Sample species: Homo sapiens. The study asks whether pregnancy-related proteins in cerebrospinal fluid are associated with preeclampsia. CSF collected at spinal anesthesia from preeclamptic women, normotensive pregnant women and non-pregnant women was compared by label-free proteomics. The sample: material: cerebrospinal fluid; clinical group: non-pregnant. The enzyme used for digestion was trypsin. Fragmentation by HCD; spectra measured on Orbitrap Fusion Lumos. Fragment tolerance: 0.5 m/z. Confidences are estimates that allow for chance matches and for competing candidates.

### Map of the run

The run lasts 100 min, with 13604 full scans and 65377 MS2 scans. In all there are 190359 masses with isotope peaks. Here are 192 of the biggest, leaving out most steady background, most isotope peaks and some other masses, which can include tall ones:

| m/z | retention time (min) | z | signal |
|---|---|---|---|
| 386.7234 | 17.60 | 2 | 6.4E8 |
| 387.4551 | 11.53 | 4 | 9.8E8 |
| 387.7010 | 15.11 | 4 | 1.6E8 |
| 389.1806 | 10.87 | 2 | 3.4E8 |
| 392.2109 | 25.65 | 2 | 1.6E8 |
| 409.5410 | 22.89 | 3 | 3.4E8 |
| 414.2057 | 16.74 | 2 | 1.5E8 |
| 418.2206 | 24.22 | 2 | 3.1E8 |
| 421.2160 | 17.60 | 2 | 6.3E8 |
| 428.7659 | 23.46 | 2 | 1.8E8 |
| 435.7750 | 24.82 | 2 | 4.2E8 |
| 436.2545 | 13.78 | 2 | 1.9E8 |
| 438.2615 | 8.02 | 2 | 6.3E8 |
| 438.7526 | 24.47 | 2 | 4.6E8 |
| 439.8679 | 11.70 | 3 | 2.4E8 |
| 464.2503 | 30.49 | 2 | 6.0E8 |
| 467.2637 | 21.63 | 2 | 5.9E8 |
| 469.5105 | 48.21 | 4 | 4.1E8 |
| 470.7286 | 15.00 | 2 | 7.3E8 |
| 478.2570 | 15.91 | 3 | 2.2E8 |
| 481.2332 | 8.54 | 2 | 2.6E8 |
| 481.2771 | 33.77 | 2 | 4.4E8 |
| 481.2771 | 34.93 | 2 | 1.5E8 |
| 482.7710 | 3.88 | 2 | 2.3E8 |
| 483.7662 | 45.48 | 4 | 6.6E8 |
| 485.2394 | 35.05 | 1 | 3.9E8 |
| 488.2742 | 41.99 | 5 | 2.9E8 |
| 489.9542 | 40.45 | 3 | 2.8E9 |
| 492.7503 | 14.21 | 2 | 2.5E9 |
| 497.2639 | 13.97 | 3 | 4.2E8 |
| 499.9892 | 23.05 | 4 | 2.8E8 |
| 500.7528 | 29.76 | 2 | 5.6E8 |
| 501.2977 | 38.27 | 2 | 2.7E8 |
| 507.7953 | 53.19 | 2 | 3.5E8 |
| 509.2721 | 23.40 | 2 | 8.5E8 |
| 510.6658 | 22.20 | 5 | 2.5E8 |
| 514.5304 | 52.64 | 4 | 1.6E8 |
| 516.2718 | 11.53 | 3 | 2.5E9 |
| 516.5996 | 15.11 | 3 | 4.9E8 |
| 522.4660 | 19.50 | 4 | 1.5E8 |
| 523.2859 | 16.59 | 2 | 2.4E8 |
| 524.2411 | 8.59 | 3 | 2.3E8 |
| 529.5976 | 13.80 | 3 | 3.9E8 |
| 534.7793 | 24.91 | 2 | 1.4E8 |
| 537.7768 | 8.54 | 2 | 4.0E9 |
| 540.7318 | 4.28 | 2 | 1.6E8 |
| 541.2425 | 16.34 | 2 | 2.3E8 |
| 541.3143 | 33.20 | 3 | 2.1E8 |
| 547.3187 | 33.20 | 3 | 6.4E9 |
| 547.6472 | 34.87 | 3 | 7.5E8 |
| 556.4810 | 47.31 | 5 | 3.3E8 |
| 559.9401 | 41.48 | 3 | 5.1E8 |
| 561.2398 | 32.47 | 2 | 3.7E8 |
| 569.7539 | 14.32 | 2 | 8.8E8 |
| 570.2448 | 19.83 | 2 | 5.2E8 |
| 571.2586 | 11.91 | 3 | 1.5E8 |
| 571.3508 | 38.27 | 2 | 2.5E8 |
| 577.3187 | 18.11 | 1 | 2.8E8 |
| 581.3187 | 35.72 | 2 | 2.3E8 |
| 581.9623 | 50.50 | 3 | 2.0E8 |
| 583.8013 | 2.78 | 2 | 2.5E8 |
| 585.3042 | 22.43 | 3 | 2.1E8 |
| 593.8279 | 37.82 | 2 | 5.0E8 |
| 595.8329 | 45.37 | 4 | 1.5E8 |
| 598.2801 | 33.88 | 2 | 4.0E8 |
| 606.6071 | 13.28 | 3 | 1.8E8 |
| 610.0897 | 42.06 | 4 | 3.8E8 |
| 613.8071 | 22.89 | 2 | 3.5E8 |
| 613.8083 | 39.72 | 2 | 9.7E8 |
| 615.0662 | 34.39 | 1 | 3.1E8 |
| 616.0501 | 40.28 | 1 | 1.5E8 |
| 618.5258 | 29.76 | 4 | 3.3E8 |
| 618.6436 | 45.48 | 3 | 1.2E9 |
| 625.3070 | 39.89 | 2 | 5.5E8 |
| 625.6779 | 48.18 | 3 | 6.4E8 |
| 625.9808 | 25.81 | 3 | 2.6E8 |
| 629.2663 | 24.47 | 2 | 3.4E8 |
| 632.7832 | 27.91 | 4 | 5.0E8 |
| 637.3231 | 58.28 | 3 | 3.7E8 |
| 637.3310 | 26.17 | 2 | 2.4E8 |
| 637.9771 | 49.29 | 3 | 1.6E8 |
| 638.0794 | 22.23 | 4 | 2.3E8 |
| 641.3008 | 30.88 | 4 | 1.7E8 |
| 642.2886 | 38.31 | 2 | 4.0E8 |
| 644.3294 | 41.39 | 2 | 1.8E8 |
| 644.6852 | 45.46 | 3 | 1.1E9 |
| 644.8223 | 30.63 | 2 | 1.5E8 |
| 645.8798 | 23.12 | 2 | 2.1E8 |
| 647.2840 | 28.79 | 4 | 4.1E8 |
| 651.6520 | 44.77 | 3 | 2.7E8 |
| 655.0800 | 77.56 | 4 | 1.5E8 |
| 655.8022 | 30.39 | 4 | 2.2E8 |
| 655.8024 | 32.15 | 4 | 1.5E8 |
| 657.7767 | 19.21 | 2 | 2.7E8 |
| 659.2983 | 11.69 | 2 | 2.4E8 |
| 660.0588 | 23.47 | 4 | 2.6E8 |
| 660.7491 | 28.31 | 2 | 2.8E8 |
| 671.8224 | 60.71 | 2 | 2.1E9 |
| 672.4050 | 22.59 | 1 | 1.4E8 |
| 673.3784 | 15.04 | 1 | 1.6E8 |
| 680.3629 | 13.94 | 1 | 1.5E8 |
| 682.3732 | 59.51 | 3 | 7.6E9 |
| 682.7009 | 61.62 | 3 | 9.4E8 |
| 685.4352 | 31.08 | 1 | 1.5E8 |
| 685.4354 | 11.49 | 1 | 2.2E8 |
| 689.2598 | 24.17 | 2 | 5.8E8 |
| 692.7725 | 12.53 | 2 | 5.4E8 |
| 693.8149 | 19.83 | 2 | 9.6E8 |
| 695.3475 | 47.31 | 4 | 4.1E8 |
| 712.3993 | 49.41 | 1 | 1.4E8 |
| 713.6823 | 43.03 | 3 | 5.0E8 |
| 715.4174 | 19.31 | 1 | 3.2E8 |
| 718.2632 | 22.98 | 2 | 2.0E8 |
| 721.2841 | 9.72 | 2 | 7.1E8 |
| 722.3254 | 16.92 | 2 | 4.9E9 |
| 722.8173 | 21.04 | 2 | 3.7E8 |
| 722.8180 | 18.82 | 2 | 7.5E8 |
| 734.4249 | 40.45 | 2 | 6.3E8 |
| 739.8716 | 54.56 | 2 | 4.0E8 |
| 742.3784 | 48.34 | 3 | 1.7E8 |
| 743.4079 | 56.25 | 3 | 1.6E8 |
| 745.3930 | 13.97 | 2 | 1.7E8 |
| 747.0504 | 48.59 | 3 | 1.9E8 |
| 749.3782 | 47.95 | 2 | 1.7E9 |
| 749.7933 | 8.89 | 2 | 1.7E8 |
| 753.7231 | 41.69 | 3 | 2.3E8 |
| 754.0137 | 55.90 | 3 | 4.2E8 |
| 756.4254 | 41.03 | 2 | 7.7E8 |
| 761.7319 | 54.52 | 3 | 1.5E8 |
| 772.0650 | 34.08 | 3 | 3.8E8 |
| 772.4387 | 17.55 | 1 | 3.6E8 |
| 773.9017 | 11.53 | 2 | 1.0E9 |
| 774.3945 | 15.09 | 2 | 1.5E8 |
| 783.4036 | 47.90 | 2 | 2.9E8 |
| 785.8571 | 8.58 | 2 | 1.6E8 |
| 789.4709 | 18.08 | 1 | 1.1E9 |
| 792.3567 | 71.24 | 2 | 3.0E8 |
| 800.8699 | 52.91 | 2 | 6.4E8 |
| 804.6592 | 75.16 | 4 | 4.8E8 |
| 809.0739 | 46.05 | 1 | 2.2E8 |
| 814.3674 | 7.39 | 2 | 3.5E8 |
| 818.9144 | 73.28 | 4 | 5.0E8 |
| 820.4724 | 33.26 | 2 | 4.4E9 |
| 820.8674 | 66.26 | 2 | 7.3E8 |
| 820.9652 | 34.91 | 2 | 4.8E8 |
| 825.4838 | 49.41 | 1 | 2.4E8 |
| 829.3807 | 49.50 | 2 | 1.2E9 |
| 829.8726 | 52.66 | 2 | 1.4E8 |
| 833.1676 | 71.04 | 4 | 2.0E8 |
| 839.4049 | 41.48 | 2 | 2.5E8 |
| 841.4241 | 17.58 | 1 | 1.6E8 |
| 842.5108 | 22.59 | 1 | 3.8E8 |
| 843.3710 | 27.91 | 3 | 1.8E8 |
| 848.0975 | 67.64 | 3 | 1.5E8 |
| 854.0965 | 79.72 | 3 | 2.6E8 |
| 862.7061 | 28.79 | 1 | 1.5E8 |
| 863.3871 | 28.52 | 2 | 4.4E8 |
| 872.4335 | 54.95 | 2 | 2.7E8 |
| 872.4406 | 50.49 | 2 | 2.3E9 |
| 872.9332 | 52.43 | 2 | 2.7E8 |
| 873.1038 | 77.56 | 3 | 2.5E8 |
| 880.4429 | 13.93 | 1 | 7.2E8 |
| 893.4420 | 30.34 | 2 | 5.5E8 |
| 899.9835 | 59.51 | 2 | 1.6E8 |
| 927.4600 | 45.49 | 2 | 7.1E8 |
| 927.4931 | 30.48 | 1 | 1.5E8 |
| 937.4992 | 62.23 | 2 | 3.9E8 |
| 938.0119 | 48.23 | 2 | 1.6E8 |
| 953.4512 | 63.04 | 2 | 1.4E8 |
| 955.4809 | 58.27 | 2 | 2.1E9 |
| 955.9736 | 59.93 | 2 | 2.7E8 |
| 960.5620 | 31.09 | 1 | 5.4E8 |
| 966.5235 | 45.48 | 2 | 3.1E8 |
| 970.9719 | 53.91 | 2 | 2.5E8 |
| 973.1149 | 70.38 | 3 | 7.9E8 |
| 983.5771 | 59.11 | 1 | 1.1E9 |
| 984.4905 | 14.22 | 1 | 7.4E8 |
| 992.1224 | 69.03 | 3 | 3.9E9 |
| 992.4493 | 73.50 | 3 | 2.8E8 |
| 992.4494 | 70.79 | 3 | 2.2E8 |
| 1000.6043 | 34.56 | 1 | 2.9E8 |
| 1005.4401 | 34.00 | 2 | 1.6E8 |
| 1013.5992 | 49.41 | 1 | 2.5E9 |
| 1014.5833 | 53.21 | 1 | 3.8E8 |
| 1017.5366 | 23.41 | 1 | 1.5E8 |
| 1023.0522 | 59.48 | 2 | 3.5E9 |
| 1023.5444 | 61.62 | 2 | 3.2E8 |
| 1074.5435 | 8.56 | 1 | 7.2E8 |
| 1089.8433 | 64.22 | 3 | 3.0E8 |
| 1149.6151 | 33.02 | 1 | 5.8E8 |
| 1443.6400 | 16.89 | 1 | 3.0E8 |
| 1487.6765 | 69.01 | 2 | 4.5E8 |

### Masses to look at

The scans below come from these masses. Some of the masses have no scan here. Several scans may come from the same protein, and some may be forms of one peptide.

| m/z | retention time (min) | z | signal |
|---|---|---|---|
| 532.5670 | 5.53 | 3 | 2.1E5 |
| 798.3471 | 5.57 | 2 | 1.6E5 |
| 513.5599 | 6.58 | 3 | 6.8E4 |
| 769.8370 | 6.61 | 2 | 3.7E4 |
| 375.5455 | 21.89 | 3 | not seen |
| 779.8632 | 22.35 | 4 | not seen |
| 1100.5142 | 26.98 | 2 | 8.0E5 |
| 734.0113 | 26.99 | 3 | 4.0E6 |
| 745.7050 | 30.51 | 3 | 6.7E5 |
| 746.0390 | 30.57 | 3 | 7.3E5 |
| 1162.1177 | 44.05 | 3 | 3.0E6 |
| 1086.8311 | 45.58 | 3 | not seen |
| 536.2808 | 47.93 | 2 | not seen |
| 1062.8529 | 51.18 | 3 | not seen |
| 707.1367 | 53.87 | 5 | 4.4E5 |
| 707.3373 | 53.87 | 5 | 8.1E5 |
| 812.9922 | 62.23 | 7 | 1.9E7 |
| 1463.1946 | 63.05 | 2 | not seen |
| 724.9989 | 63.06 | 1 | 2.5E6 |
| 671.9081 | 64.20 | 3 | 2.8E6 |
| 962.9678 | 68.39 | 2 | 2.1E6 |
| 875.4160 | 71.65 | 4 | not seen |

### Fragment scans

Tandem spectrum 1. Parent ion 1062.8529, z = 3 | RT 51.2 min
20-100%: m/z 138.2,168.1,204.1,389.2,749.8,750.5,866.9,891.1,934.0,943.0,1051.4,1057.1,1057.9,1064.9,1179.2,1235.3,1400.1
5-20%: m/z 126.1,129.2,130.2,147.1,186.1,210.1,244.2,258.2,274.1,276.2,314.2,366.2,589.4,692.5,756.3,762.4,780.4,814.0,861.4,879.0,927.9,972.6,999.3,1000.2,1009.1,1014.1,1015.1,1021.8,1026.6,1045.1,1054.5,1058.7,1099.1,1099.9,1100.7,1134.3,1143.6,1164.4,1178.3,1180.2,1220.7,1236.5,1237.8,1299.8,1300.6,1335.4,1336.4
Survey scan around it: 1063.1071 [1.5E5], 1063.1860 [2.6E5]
Fragment matches: 147.1 y1 +K; 276.2 y2 +E; 389.2 y3 +L; 589.4 y5 +AE; 1336.4 y24^2+; 258.2 b2 +KE; 366.2 b7^2+; 692.5 b12^2+; 749.8 b13^2+ +D; 814.0 b14^2+ +Q; 1099.9 b19^2+; 1235.3 b22^2+ +SAI; 1299.8 b23^2+ +E; 1335.4 b24^2+ +A; 1400.1 b25^2+ +E; 129.2 y1-18; 972.6 y9-17; 1300.6 y12-18; 1134.3 b20-18^2+; 1057.1 precursor-18^3+
Ranked matches:
1. KEEEGSANRRPEDQELESLSAIEAELEK (secure, 99%)

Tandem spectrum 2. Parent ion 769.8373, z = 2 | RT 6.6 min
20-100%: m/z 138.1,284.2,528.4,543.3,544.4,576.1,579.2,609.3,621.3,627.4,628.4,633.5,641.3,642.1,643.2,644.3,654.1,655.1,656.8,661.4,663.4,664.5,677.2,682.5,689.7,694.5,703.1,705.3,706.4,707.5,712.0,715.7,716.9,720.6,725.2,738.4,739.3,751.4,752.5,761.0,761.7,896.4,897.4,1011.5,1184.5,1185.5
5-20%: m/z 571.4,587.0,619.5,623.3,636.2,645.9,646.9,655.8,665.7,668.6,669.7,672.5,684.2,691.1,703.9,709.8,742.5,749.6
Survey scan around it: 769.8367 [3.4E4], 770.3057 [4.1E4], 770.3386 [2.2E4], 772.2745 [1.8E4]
Fragment matches: 627.4 y5; 742.5 y6 +D; 896.4 y8 +PG; 720.6 y13^2+; 643.2 b6; 609.3 y5-18; 528.4 y4 or b5; 1011.5 y9 or b10; 761.0 precursor-18^2+
Ranked matches:
1. VTSCHDPGDVEHSR (secure, 99%)

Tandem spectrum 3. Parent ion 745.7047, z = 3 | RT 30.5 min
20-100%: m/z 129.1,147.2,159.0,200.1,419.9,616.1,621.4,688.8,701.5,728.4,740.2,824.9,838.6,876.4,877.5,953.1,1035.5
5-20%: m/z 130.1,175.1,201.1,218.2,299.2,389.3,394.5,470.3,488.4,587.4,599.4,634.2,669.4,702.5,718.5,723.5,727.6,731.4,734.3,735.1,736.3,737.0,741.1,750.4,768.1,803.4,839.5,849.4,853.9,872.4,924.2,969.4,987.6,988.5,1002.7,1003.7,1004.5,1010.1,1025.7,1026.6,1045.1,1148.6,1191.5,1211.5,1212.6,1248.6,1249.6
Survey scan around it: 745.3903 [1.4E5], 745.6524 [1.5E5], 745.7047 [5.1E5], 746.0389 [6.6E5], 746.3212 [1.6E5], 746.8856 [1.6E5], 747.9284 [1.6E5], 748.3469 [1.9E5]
Fragment matches: 175.1 y1 +R; 389.3 y3 +IT; 488.4 y4 +V; 587.4 y5 +V; 701.5 y6 +N; 838.6 y7 +H; 419.9 y7^2+; 634.2 y10^2+ +NQW; 853.9 y14^2+; 969.4 b9; 1211.5 b11 +NQ; 768.1 b13^2+ +WH; 824.9 b14^2+ +N; 924.2 b16^2+ +VV; 470.3 y4-18; 159.0 immonium W; 702.5 y6 M+1; 839.5 y7 M+1
Ranked matches:
1. GNSDRPLNDNQWHNVVITR (secure, 99%)

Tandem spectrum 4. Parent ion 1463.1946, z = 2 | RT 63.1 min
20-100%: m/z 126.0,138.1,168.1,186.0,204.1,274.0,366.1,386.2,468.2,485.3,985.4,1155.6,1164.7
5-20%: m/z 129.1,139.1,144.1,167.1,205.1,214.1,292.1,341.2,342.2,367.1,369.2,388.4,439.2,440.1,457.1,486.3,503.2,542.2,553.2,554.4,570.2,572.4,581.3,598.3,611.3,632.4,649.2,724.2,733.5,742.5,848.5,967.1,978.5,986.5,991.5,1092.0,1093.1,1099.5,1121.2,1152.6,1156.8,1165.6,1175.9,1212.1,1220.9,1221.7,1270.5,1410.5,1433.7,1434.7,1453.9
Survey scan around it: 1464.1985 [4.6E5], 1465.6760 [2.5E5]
Fragment matches: 388.4 y3 +KIK; 503.2 y4 +D; 632.4 y5 +E; 733.5 y6 +T; 848.5 y7 +D; 985.4 y8 +H; 1155.6 y10 +GL; 1270.5 y11 +D; 1433.7 y12 +Y; 1121.2 y19^2+; 1164.7 y20^2+ +S; 386.2 b4; 485.3 b5 +V; 598.3 b6 +I; 742.5 b8 +SG; 1099.5 b11 +PIF; 129.1 y1-18; 978.5 y16-18^2+; 369.2 b4-17; 468.2 b5-17; 581.3 b6-17; 570.2 a6; 486.3 b5 M+1; 986.5 y8 M+1; 1156.8 y10 M+1; 1434.7 y12 M+1
Ranked matches:
1. N(+0.98)GVNVISGPIFDYDYDGLHDTEDKIK (favoured, 80%)
2. NGVN(+0.98)VISGPIFDYDYDGLHDTEDKIK (outside chance, 10%)

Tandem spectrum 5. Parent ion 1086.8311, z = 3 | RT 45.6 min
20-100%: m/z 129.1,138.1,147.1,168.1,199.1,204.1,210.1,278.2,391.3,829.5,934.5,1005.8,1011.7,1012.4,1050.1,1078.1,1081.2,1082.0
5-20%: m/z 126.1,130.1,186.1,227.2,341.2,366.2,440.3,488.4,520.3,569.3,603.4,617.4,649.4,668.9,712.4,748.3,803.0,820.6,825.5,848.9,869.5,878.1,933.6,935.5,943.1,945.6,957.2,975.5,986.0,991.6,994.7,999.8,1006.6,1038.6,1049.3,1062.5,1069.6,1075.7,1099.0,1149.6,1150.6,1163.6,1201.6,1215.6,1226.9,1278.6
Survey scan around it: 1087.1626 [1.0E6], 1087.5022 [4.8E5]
Fragment matches: 147.1 y1 +K; 278.2 y2 +M; 391.3 y3 +L; 520.3 y4 +E; 649.4 y5 +E; 748.3 y6 +V; 934.5 y7 +W; 1062.5 y8 +K; 1149.6 y9 +S; 1278.6 y10 +E; 848.9 y14^2+; 986.0 y16^2+ +C(+57.02)N; 1215.6 y20^2+; 1011.7 y25^3+; 1049.3 y26^3+ +L; 227.2 b2 +IL; 617.4 b5 +PHR; 829.5 b7 +PD; 1201.6 b10 +NEE; 825.5 b14^2+; 1099.0 b19^2+; 129.1 y1-18; 199.1 a2; 933.6 b16^2+ or y23^3+; 1081.2 precursor-18^3+; 935.5 y7 M+1; 1150.6 y9 M+1
Ranked matches:
1. ILPHRPDNEESC(+57.02)NSSEDESKWVEELMK (secure, 99%)

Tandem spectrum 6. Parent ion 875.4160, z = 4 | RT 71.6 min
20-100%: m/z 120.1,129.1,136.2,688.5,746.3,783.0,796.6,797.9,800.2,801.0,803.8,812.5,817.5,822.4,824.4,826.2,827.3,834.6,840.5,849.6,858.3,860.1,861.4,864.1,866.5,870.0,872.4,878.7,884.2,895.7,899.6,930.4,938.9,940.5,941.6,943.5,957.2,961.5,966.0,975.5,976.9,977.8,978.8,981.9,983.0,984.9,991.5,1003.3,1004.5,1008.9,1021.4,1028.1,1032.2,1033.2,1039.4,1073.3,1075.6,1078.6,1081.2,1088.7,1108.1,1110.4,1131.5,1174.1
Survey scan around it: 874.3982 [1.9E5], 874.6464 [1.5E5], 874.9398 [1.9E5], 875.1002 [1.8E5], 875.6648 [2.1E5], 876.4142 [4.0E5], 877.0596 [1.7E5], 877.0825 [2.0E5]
Fragment matches: 688.5 y5; 975.5 y16^2+; 1028.1 y27^3+; 129.1 b2 +GA; 120.1 immonium F
Ranked matches:
1. GAESAESADAAIMNNDPNFTETIDESKKEWLI isolated at M+2 (uncertain, 60%)
2. other (uncertain, 40%)

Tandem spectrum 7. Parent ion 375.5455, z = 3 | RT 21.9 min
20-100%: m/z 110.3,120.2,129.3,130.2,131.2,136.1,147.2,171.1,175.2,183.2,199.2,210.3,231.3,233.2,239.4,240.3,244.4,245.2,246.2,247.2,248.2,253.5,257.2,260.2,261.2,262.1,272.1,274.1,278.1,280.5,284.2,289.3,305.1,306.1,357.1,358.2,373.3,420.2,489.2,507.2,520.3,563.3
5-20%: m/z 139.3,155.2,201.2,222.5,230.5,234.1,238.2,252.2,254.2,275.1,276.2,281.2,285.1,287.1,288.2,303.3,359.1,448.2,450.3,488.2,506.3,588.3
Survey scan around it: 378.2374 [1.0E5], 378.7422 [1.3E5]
Fragment matches: nothing assigned
Ranked matches: no reliable match

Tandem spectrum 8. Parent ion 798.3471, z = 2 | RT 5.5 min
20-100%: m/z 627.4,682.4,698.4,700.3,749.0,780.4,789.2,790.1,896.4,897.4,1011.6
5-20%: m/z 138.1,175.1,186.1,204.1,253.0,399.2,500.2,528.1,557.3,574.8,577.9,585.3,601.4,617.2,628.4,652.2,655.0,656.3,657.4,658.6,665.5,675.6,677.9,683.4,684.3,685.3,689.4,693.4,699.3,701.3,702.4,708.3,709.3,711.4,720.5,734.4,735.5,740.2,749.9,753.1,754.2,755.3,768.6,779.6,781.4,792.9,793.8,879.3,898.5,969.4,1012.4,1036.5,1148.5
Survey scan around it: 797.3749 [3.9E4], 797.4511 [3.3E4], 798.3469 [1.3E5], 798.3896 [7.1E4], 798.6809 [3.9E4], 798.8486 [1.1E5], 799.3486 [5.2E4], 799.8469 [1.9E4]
Relative to scan 2, this peptide measures about 57.02 Da heavier. Recurring here: that scan's y5 and y8. Moved by the same mass, divided by the ion's charge: scan 2's b6 to 700.3, y13^2+ to 749.0.
Fragment matches: 175.1 y1 +R; 399.2 y3 +HS; 627.4 y5 +VE; 896.4 y8 +PGD; 1011.6 y9 +D; 1148.5 y10 +H; 574.8 y10^2+; 655.0 y11^2+ +C(+57.02); 698.4 y12^2+ +S; 749.0 y13^2+ +T; 585.3 b5; 700.3 b6 +D; 969.4 b9 +PGD; 711.4 b13^2+; 879.3 y8-17; 689.4 y12-18^2+; 682.4 b6-18; 557.3 a5; 789.2 precursor-18^2+; 683.4 b6-18 M+1; 701.3 b6 M+1; 897.4 y8 M+1; 1012.4 y9 M+1
Ranked matches:
1. VTSC(+57.02)HDPGDVEHSR (secure, 99%)

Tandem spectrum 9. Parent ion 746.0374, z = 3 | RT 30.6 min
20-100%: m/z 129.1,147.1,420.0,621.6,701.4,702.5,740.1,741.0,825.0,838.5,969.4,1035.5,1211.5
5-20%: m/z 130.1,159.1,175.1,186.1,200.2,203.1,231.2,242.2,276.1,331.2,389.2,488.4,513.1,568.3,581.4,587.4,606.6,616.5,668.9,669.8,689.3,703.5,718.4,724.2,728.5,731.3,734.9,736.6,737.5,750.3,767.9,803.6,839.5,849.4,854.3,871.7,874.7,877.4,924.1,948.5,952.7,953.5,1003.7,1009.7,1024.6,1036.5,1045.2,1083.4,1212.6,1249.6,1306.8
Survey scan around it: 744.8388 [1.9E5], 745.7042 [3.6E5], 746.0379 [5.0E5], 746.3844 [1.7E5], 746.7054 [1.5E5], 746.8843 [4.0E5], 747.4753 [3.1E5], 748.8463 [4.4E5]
Fragment matches: 175.1 y1 +R; 276.1 y2 +T; 389.2 y3 +I; 488.4 y4 +V; 587.4 y5 +V; 701.4 y6 +N; 838.5 y7 +H; 420.0 y7^2+; 1024.6 y8 +W; 621.6 y15^3+; 854.3 b8; 969.4 b9 +D; 1083.4 b10 +N; 1211.5 b11 +Q; 606.6 b11^2+; 767.9 b13^2+ +WH; 825.0 b14^2+ +N; 874.7 b15^2+ +V; 924.1 b16^2+ +V; 231.2 a3; 159.1 immonium W; 702.5 y6 M+1; 839.5 y7 M+1; 1212.6 b11 M+1
Ranked matches:
1. GNSDRPLNDNQWHNVVITR isolated at M+1 (probable, 90%)

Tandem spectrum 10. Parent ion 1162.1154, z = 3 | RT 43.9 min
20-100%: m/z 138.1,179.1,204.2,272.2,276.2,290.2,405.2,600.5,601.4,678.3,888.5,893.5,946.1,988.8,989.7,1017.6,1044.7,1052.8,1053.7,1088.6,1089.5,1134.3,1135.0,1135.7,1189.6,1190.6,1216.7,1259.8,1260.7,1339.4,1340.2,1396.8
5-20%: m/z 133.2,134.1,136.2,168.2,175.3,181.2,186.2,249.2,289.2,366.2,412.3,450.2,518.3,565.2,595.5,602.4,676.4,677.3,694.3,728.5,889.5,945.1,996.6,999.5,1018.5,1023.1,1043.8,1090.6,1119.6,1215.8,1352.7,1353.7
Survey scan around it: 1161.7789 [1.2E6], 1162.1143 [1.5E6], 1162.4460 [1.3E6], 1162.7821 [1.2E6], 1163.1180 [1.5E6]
Fragment matches: 175.3 y1 +R; 276.2 y2 +T; 600.5 y5 +PQV; 728.5 y6 +K; 888.5 y7 +C(+57.02); 1017.6 y8 +E; 1088.6 y9 +A; 1189.6 y10 +T; 595.5 y10^2+; 1352.7 y11 +Y; 945.1 y15^2+; 988.8 y16^2+ +S; 1134.3 y18^2+ +YQ(+0.98); 1259.8 y20^2+ +SY; 1339.4 y21^2+ +C(+57.02); 893.5 y21^3+; 290.2 b2 +C(+57.02)Q(+0.98); 450.2 b3 +C(+57.02); 565.2 b4 +D; 694.3 b5 +E; 272.2 b2-18; 133.2 a1; 677.3 b5-17 or y11^2+; 136.2 immonium Y; 601.4 y5 M+1; 889.5 y7 M+1; 1353.7 y11 M+1
Ranked matches:
1. C(+57.02)Q(+0.98)C(+57.02)DELC(+57.02)SYYQ(+0.98)SC(+57.02)C(+57.02)TDYTAEC(+57.02)KPQVTR (uncertain, 45%)
2. C(+57.02)Q(+0.98)C(+57.02)DELC(+57.02)SYYQSC(+57.02)C(+57.02)TDYTAEC(+57.02)KPQ(+0.98)VTR (outside chance, 30%)
3. C(+57.02)Q(+0.98)C(+57.02)DELC(+57.02)SYYQSC(+57.02)C(+57.02)TDYTAEC(+57.02)KPQVTR isolated at M+1 (outside chance, 25%)

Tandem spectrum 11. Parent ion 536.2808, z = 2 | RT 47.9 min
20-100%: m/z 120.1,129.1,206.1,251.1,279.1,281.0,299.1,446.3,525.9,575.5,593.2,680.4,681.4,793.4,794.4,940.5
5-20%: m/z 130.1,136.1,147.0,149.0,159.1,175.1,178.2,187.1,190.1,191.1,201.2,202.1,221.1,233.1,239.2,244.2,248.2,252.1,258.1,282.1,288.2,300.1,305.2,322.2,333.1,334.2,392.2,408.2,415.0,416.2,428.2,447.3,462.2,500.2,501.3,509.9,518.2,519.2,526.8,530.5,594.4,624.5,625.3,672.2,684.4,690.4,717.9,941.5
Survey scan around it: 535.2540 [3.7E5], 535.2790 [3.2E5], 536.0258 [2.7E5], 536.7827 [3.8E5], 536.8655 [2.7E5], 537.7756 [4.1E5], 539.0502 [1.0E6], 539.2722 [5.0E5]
Fragment matches: 147.0 y1 +K; 248.2 y2 +T; 446.3 y4 +PT; 593.2 y5 +F; 680.4 y6 +S; 793.4 y7 +L; 940.5 y8 +F; 279.1 b2 +MF; 392.2 b3 +L; 129.1 y1-18; 428.2 y4-18; 251.1 a2; 120.1 immonium F; 447.3 y4 M+1; 594.4 y5 M+1; 681.4 y6 M+1; 794.4 y7 M+1; 941.5 y8 M+1
Ranked matches:
1. MFLSFPTTK (secure, 99%)

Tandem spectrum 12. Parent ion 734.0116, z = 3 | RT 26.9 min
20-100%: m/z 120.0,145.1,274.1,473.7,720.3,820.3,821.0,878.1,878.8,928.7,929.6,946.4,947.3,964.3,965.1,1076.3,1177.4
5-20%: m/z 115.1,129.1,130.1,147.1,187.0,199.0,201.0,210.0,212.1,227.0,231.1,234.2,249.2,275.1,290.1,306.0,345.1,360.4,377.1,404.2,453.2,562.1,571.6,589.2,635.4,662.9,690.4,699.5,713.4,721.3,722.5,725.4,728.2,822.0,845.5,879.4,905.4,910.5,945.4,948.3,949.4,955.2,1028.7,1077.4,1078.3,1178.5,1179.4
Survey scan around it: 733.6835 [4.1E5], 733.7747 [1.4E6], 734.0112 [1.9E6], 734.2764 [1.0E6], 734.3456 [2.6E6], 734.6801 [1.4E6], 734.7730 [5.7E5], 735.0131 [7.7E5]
Fragment matches: 147.1 y1 +K; 234.2 y2 +S; 720.3 y6; 946.4 y8 +PE; 473.7 y8^2+; 820.3 y15^2+; 878.1 y16^2+ +D; 928.7 y17^2+ +T; 964.3 y18^2+ +A; 1028.7 y19^2+ +E; 145.1 b2 +SG; 274.1 b3 +E; 345.1 b4 +A; 845.5 b9; 571.6 b12^2+ +PQA; 910.5 b18-18^2+; 728.2 precursor-18^3+; 721.3 y6 M+1
Ranked matches:
1. SGEATDGARPQALPEPMQ(+0.98)ESK (probable, 90%)

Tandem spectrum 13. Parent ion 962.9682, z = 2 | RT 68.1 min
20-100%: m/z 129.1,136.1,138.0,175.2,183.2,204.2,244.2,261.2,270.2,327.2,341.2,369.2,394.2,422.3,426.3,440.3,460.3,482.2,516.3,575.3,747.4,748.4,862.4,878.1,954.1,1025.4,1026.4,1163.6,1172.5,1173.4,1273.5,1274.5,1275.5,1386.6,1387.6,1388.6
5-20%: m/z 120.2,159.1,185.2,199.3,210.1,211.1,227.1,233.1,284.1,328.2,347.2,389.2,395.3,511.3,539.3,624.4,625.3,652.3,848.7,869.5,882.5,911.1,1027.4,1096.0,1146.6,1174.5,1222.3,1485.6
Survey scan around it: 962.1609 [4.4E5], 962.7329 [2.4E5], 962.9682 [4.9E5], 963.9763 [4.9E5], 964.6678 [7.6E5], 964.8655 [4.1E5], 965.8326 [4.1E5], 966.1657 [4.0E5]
Fragment matches: 175.2 y1 +R; 347.2 y3 +TA; 460.3 y4 +L; 575.3 y5 +D; 747.4 y7 +GD; 862.4 y8 +D; 1025.4 y9 +Y; 1172.5 y10 +F; 1273.5 y11 +T; 1386.6 y12 +L; 1485.6 y13 +V; 878.1 y16^2+ +PGD; 440.3 b5; 539.3 b6 +V; 652.3 b7 +L; 882.5 b9-18; 511.3 a6; 624.4 a7; 954.1 precursor-18^2+; 120.2 immonium F; 136.1 immonium Y; 748.4 y7 M+1; 1026.4 y9 M+1; 1274.5 y11 M+1; 1387.6 y12 M+1
Ranked matches:
1. IGPGDVLTFYDGDDLTAR (secure, 99%)

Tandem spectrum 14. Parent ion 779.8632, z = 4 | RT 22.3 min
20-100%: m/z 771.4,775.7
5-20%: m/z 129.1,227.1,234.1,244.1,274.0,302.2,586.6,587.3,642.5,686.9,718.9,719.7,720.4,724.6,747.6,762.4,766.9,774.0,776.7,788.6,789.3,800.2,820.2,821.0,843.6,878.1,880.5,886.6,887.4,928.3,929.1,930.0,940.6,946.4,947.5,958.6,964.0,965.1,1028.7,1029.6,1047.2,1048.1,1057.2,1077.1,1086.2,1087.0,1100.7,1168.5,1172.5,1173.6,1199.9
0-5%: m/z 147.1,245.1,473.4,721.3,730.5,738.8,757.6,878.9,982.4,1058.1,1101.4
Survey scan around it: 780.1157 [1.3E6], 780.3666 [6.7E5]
Against scan 12, the neutral mass is about 916.41 Da heavier. Recurring here: that scan's y1, y2, y6, y8, y16^2+, y18^2+ and y19^2+.
Fragment matches: 147.1 y1 +K; 234.1 y2 +S; 720.4 y6; 946.4 y8 +PE; 878.1 y16^2+; 964.0 y18^2+ +AT; 1028.7 y19^2+ +E; 1057.2 y20^2+ +G; 1100.7 y21^2+ +S; 886.6 y25^3+; 686.9 b20^3+; 1086.2 b21^2+ +L; 129.1 y1-18; 227.1 b2-18; 771.4 b7-18; 1172.5 b11-18; 1173.6 b11-17; 775.7 precursor-18^4+; 721.3 y6 M+1; 947.5 y8 M+1
Ranked matches:
1. EDSKEAEKSGEATDGARPQALPEPMQ(+0.98)ESK (probable, 85%)
2. other (outside chance, 15%)

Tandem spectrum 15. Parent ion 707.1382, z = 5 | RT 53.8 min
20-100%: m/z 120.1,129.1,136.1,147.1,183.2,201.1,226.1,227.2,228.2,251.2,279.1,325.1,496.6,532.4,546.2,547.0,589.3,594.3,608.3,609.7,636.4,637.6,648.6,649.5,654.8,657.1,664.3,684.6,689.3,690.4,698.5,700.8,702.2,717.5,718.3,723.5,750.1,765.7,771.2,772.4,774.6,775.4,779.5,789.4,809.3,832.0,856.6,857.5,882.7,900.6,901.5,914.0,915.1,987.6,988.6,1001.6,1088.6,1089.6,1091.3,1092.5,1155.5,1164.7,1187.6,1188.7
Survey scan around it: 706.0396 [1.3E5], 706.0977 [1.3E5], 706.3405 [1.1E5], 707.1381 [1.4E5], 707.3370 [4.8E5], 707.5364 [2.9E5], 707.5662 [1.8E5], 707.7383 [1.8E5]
Fragment matches: 147.1 y1 +K; 1155.5 y10; 717.5 y12^2+ +YD; 856.6 y14^2+ +YD; 914.0 y15^2+ +D; 609.7 y15^3+; 987.6 y16^2+ +F; 1092.5 y18^2+ +PI; 1164.7 y20^2+ +SG; 1091.3 b10; 546.2 b10^2+; 723.5 b14^2+; 129.1 y1-18; 589.3 b5-18; 120.1 immonium F; 136.1 immonium Y
Ranked matches:
1. YASERN(+0.98)GVNVISGPIFDYDYDGLHDTEDKIK (outside chance, 35%)
2. other (favoured, 65%)

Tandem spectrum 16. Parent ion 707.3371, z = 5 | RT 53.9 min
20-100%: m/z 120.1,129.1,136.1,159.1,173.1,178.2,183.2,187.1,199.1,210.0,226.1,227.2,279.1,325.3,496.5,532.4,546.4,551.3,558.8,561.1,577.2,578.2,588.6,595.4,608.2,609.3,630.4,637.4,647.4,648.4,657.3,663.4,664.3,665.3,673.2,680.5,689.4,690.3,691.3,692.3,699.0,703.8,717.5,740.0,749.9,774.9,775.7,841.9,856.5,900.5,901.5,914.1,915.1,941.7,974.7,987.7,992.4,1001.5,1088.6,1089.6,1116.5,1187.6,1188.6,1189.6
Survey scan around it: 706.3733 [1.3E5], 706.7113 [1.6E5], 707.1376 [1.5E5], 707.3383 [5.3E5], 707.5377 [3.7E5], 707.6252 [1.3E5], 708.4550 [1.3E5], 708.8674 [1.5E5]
Fragment matches: 578.2 y10^2+; 717.5 y12^2+ +YD; 856.5 y14^2+ +YD; 914.1 y15^2+ +D; 987.7 y16^2+ +F; 546.4 b10^2+; 129.1 y1-18; 992.4 b9 or b18^2+; 703.8 precursor-18^5+; 120.1 immonium F; 136.1 immonium Y
Ranked matches:
1. YASERN(+0.98)GVNVISGPIFDYDYDGLHDTEDKIK isolated at M+1 (uncertain, 50%)
2. YASERNGVN(+0.98)VISGPIFDYDYDGLHDTEDKIK isolated at M+1 (outside chance, 5%)
3. other (uncertain, 45%)

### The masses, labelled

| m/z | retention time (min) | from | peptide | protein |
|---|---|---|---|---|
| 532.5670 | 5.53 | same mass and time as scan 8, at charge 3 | VTSC(+57.02)HDPGDVEHSR | SEZ6 |
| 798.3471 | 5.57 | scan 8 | VTSC(+57.02)HDPGDVEHSR | SEZ6 |
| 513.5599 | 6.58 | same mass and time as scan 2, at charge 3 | VTSCHDPGDVEHSR | SEZ6 |
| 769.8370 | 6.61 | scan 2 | VTSCHDPGDVEHSR | SEZ6 |
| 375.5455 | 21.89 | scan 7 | no label | - |
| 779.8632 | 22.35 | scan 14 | EDSKEAEKSGEATDGARPQALPEPMQ(+0.98)ESK | CHGA |
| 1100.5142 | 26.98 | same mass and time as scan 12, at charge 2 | SGEATDGARPQALPEPMQ(+0.98)ESK | CHGA |
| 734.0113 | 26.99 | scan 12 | SGEATDGARPQALPEPMQ(+0.98)ESK | CHGA |
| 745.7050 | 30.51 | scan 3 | GNSDRPLNDNQWHNVVITR | NRXN3 |
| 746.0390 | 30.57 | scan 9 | GNSDRPLNDNQWHNVVITR isolated at M+1 | NRXN3 |
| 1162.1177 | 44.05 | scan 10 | C(+57.02)Q(+0.98)C(+57.02)DELC(+57.02)SYYQ(+0.98)SC(+57.02)C(+57.02)TDYTAEC(+57.02)KPQVTR (modification uncertain) | VTN |
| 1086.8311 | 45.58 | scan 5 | ILPHRPDNEESC(+57.02)NSSEDESKWVEELMK | ENPP2 |
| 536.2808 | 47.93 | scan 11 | MFLSFPTTK | HBA1 (or a close relative) |
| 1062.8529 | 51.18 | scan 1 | KEEEGSANRRPEDQELESLSAIEAELEK | CHGA |
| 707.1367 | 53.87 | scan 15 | YASERN(+0.98)GVNVISGPIFDYDYDGLHDTEDKIK (only a guess) | ENPP2, if the peptide is right |
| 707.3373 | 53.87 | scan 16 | YASERN(+0.98)GVNVISGPIFDYDYDGLHDTEDKIK isolated at M+1 (only a guess) | ENPP2, if the peptide is right |
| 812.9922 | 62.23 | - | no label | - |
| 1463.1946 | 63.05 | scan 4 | N(+0.98)GVNVISGPIFDYDYDGLHDTEDKIK (site uncertain) | ENPP2 |
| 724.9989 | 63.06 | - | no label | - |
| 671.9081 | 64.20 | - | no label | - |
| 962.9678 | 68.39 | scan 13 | IGPGDVLTFYDGDDLTAR | SEZ6 |
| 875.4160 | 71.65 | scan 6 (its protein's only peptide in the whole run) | GAESAESADAAIMNNDPNFTETIDESKKEWLI isolated at M+2 (uncertain) | CNTNAP2, if the peptide is right (rests on one peptide) |

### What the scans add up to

- Scans 1, 12 and 14: 3 peptides of Chromogranin-A (CHGA, P10645). These scans cover residues 134-162 and 419-446 of its 457 residues.
- Scans 2, 8 and 13: 2 peptides of Seizure protein 6 homolog (SEZ6, Q53EL9). These scans cover residues 640-657 and 768-781 of its 994 residues.
- Scans 4 and 5: 2 peptides of Autotaxin (ENPP2, Q13822). These scans cover residues 729-754 and 795-821 of its 863 residues. Scans 15 and 16 may belong here too.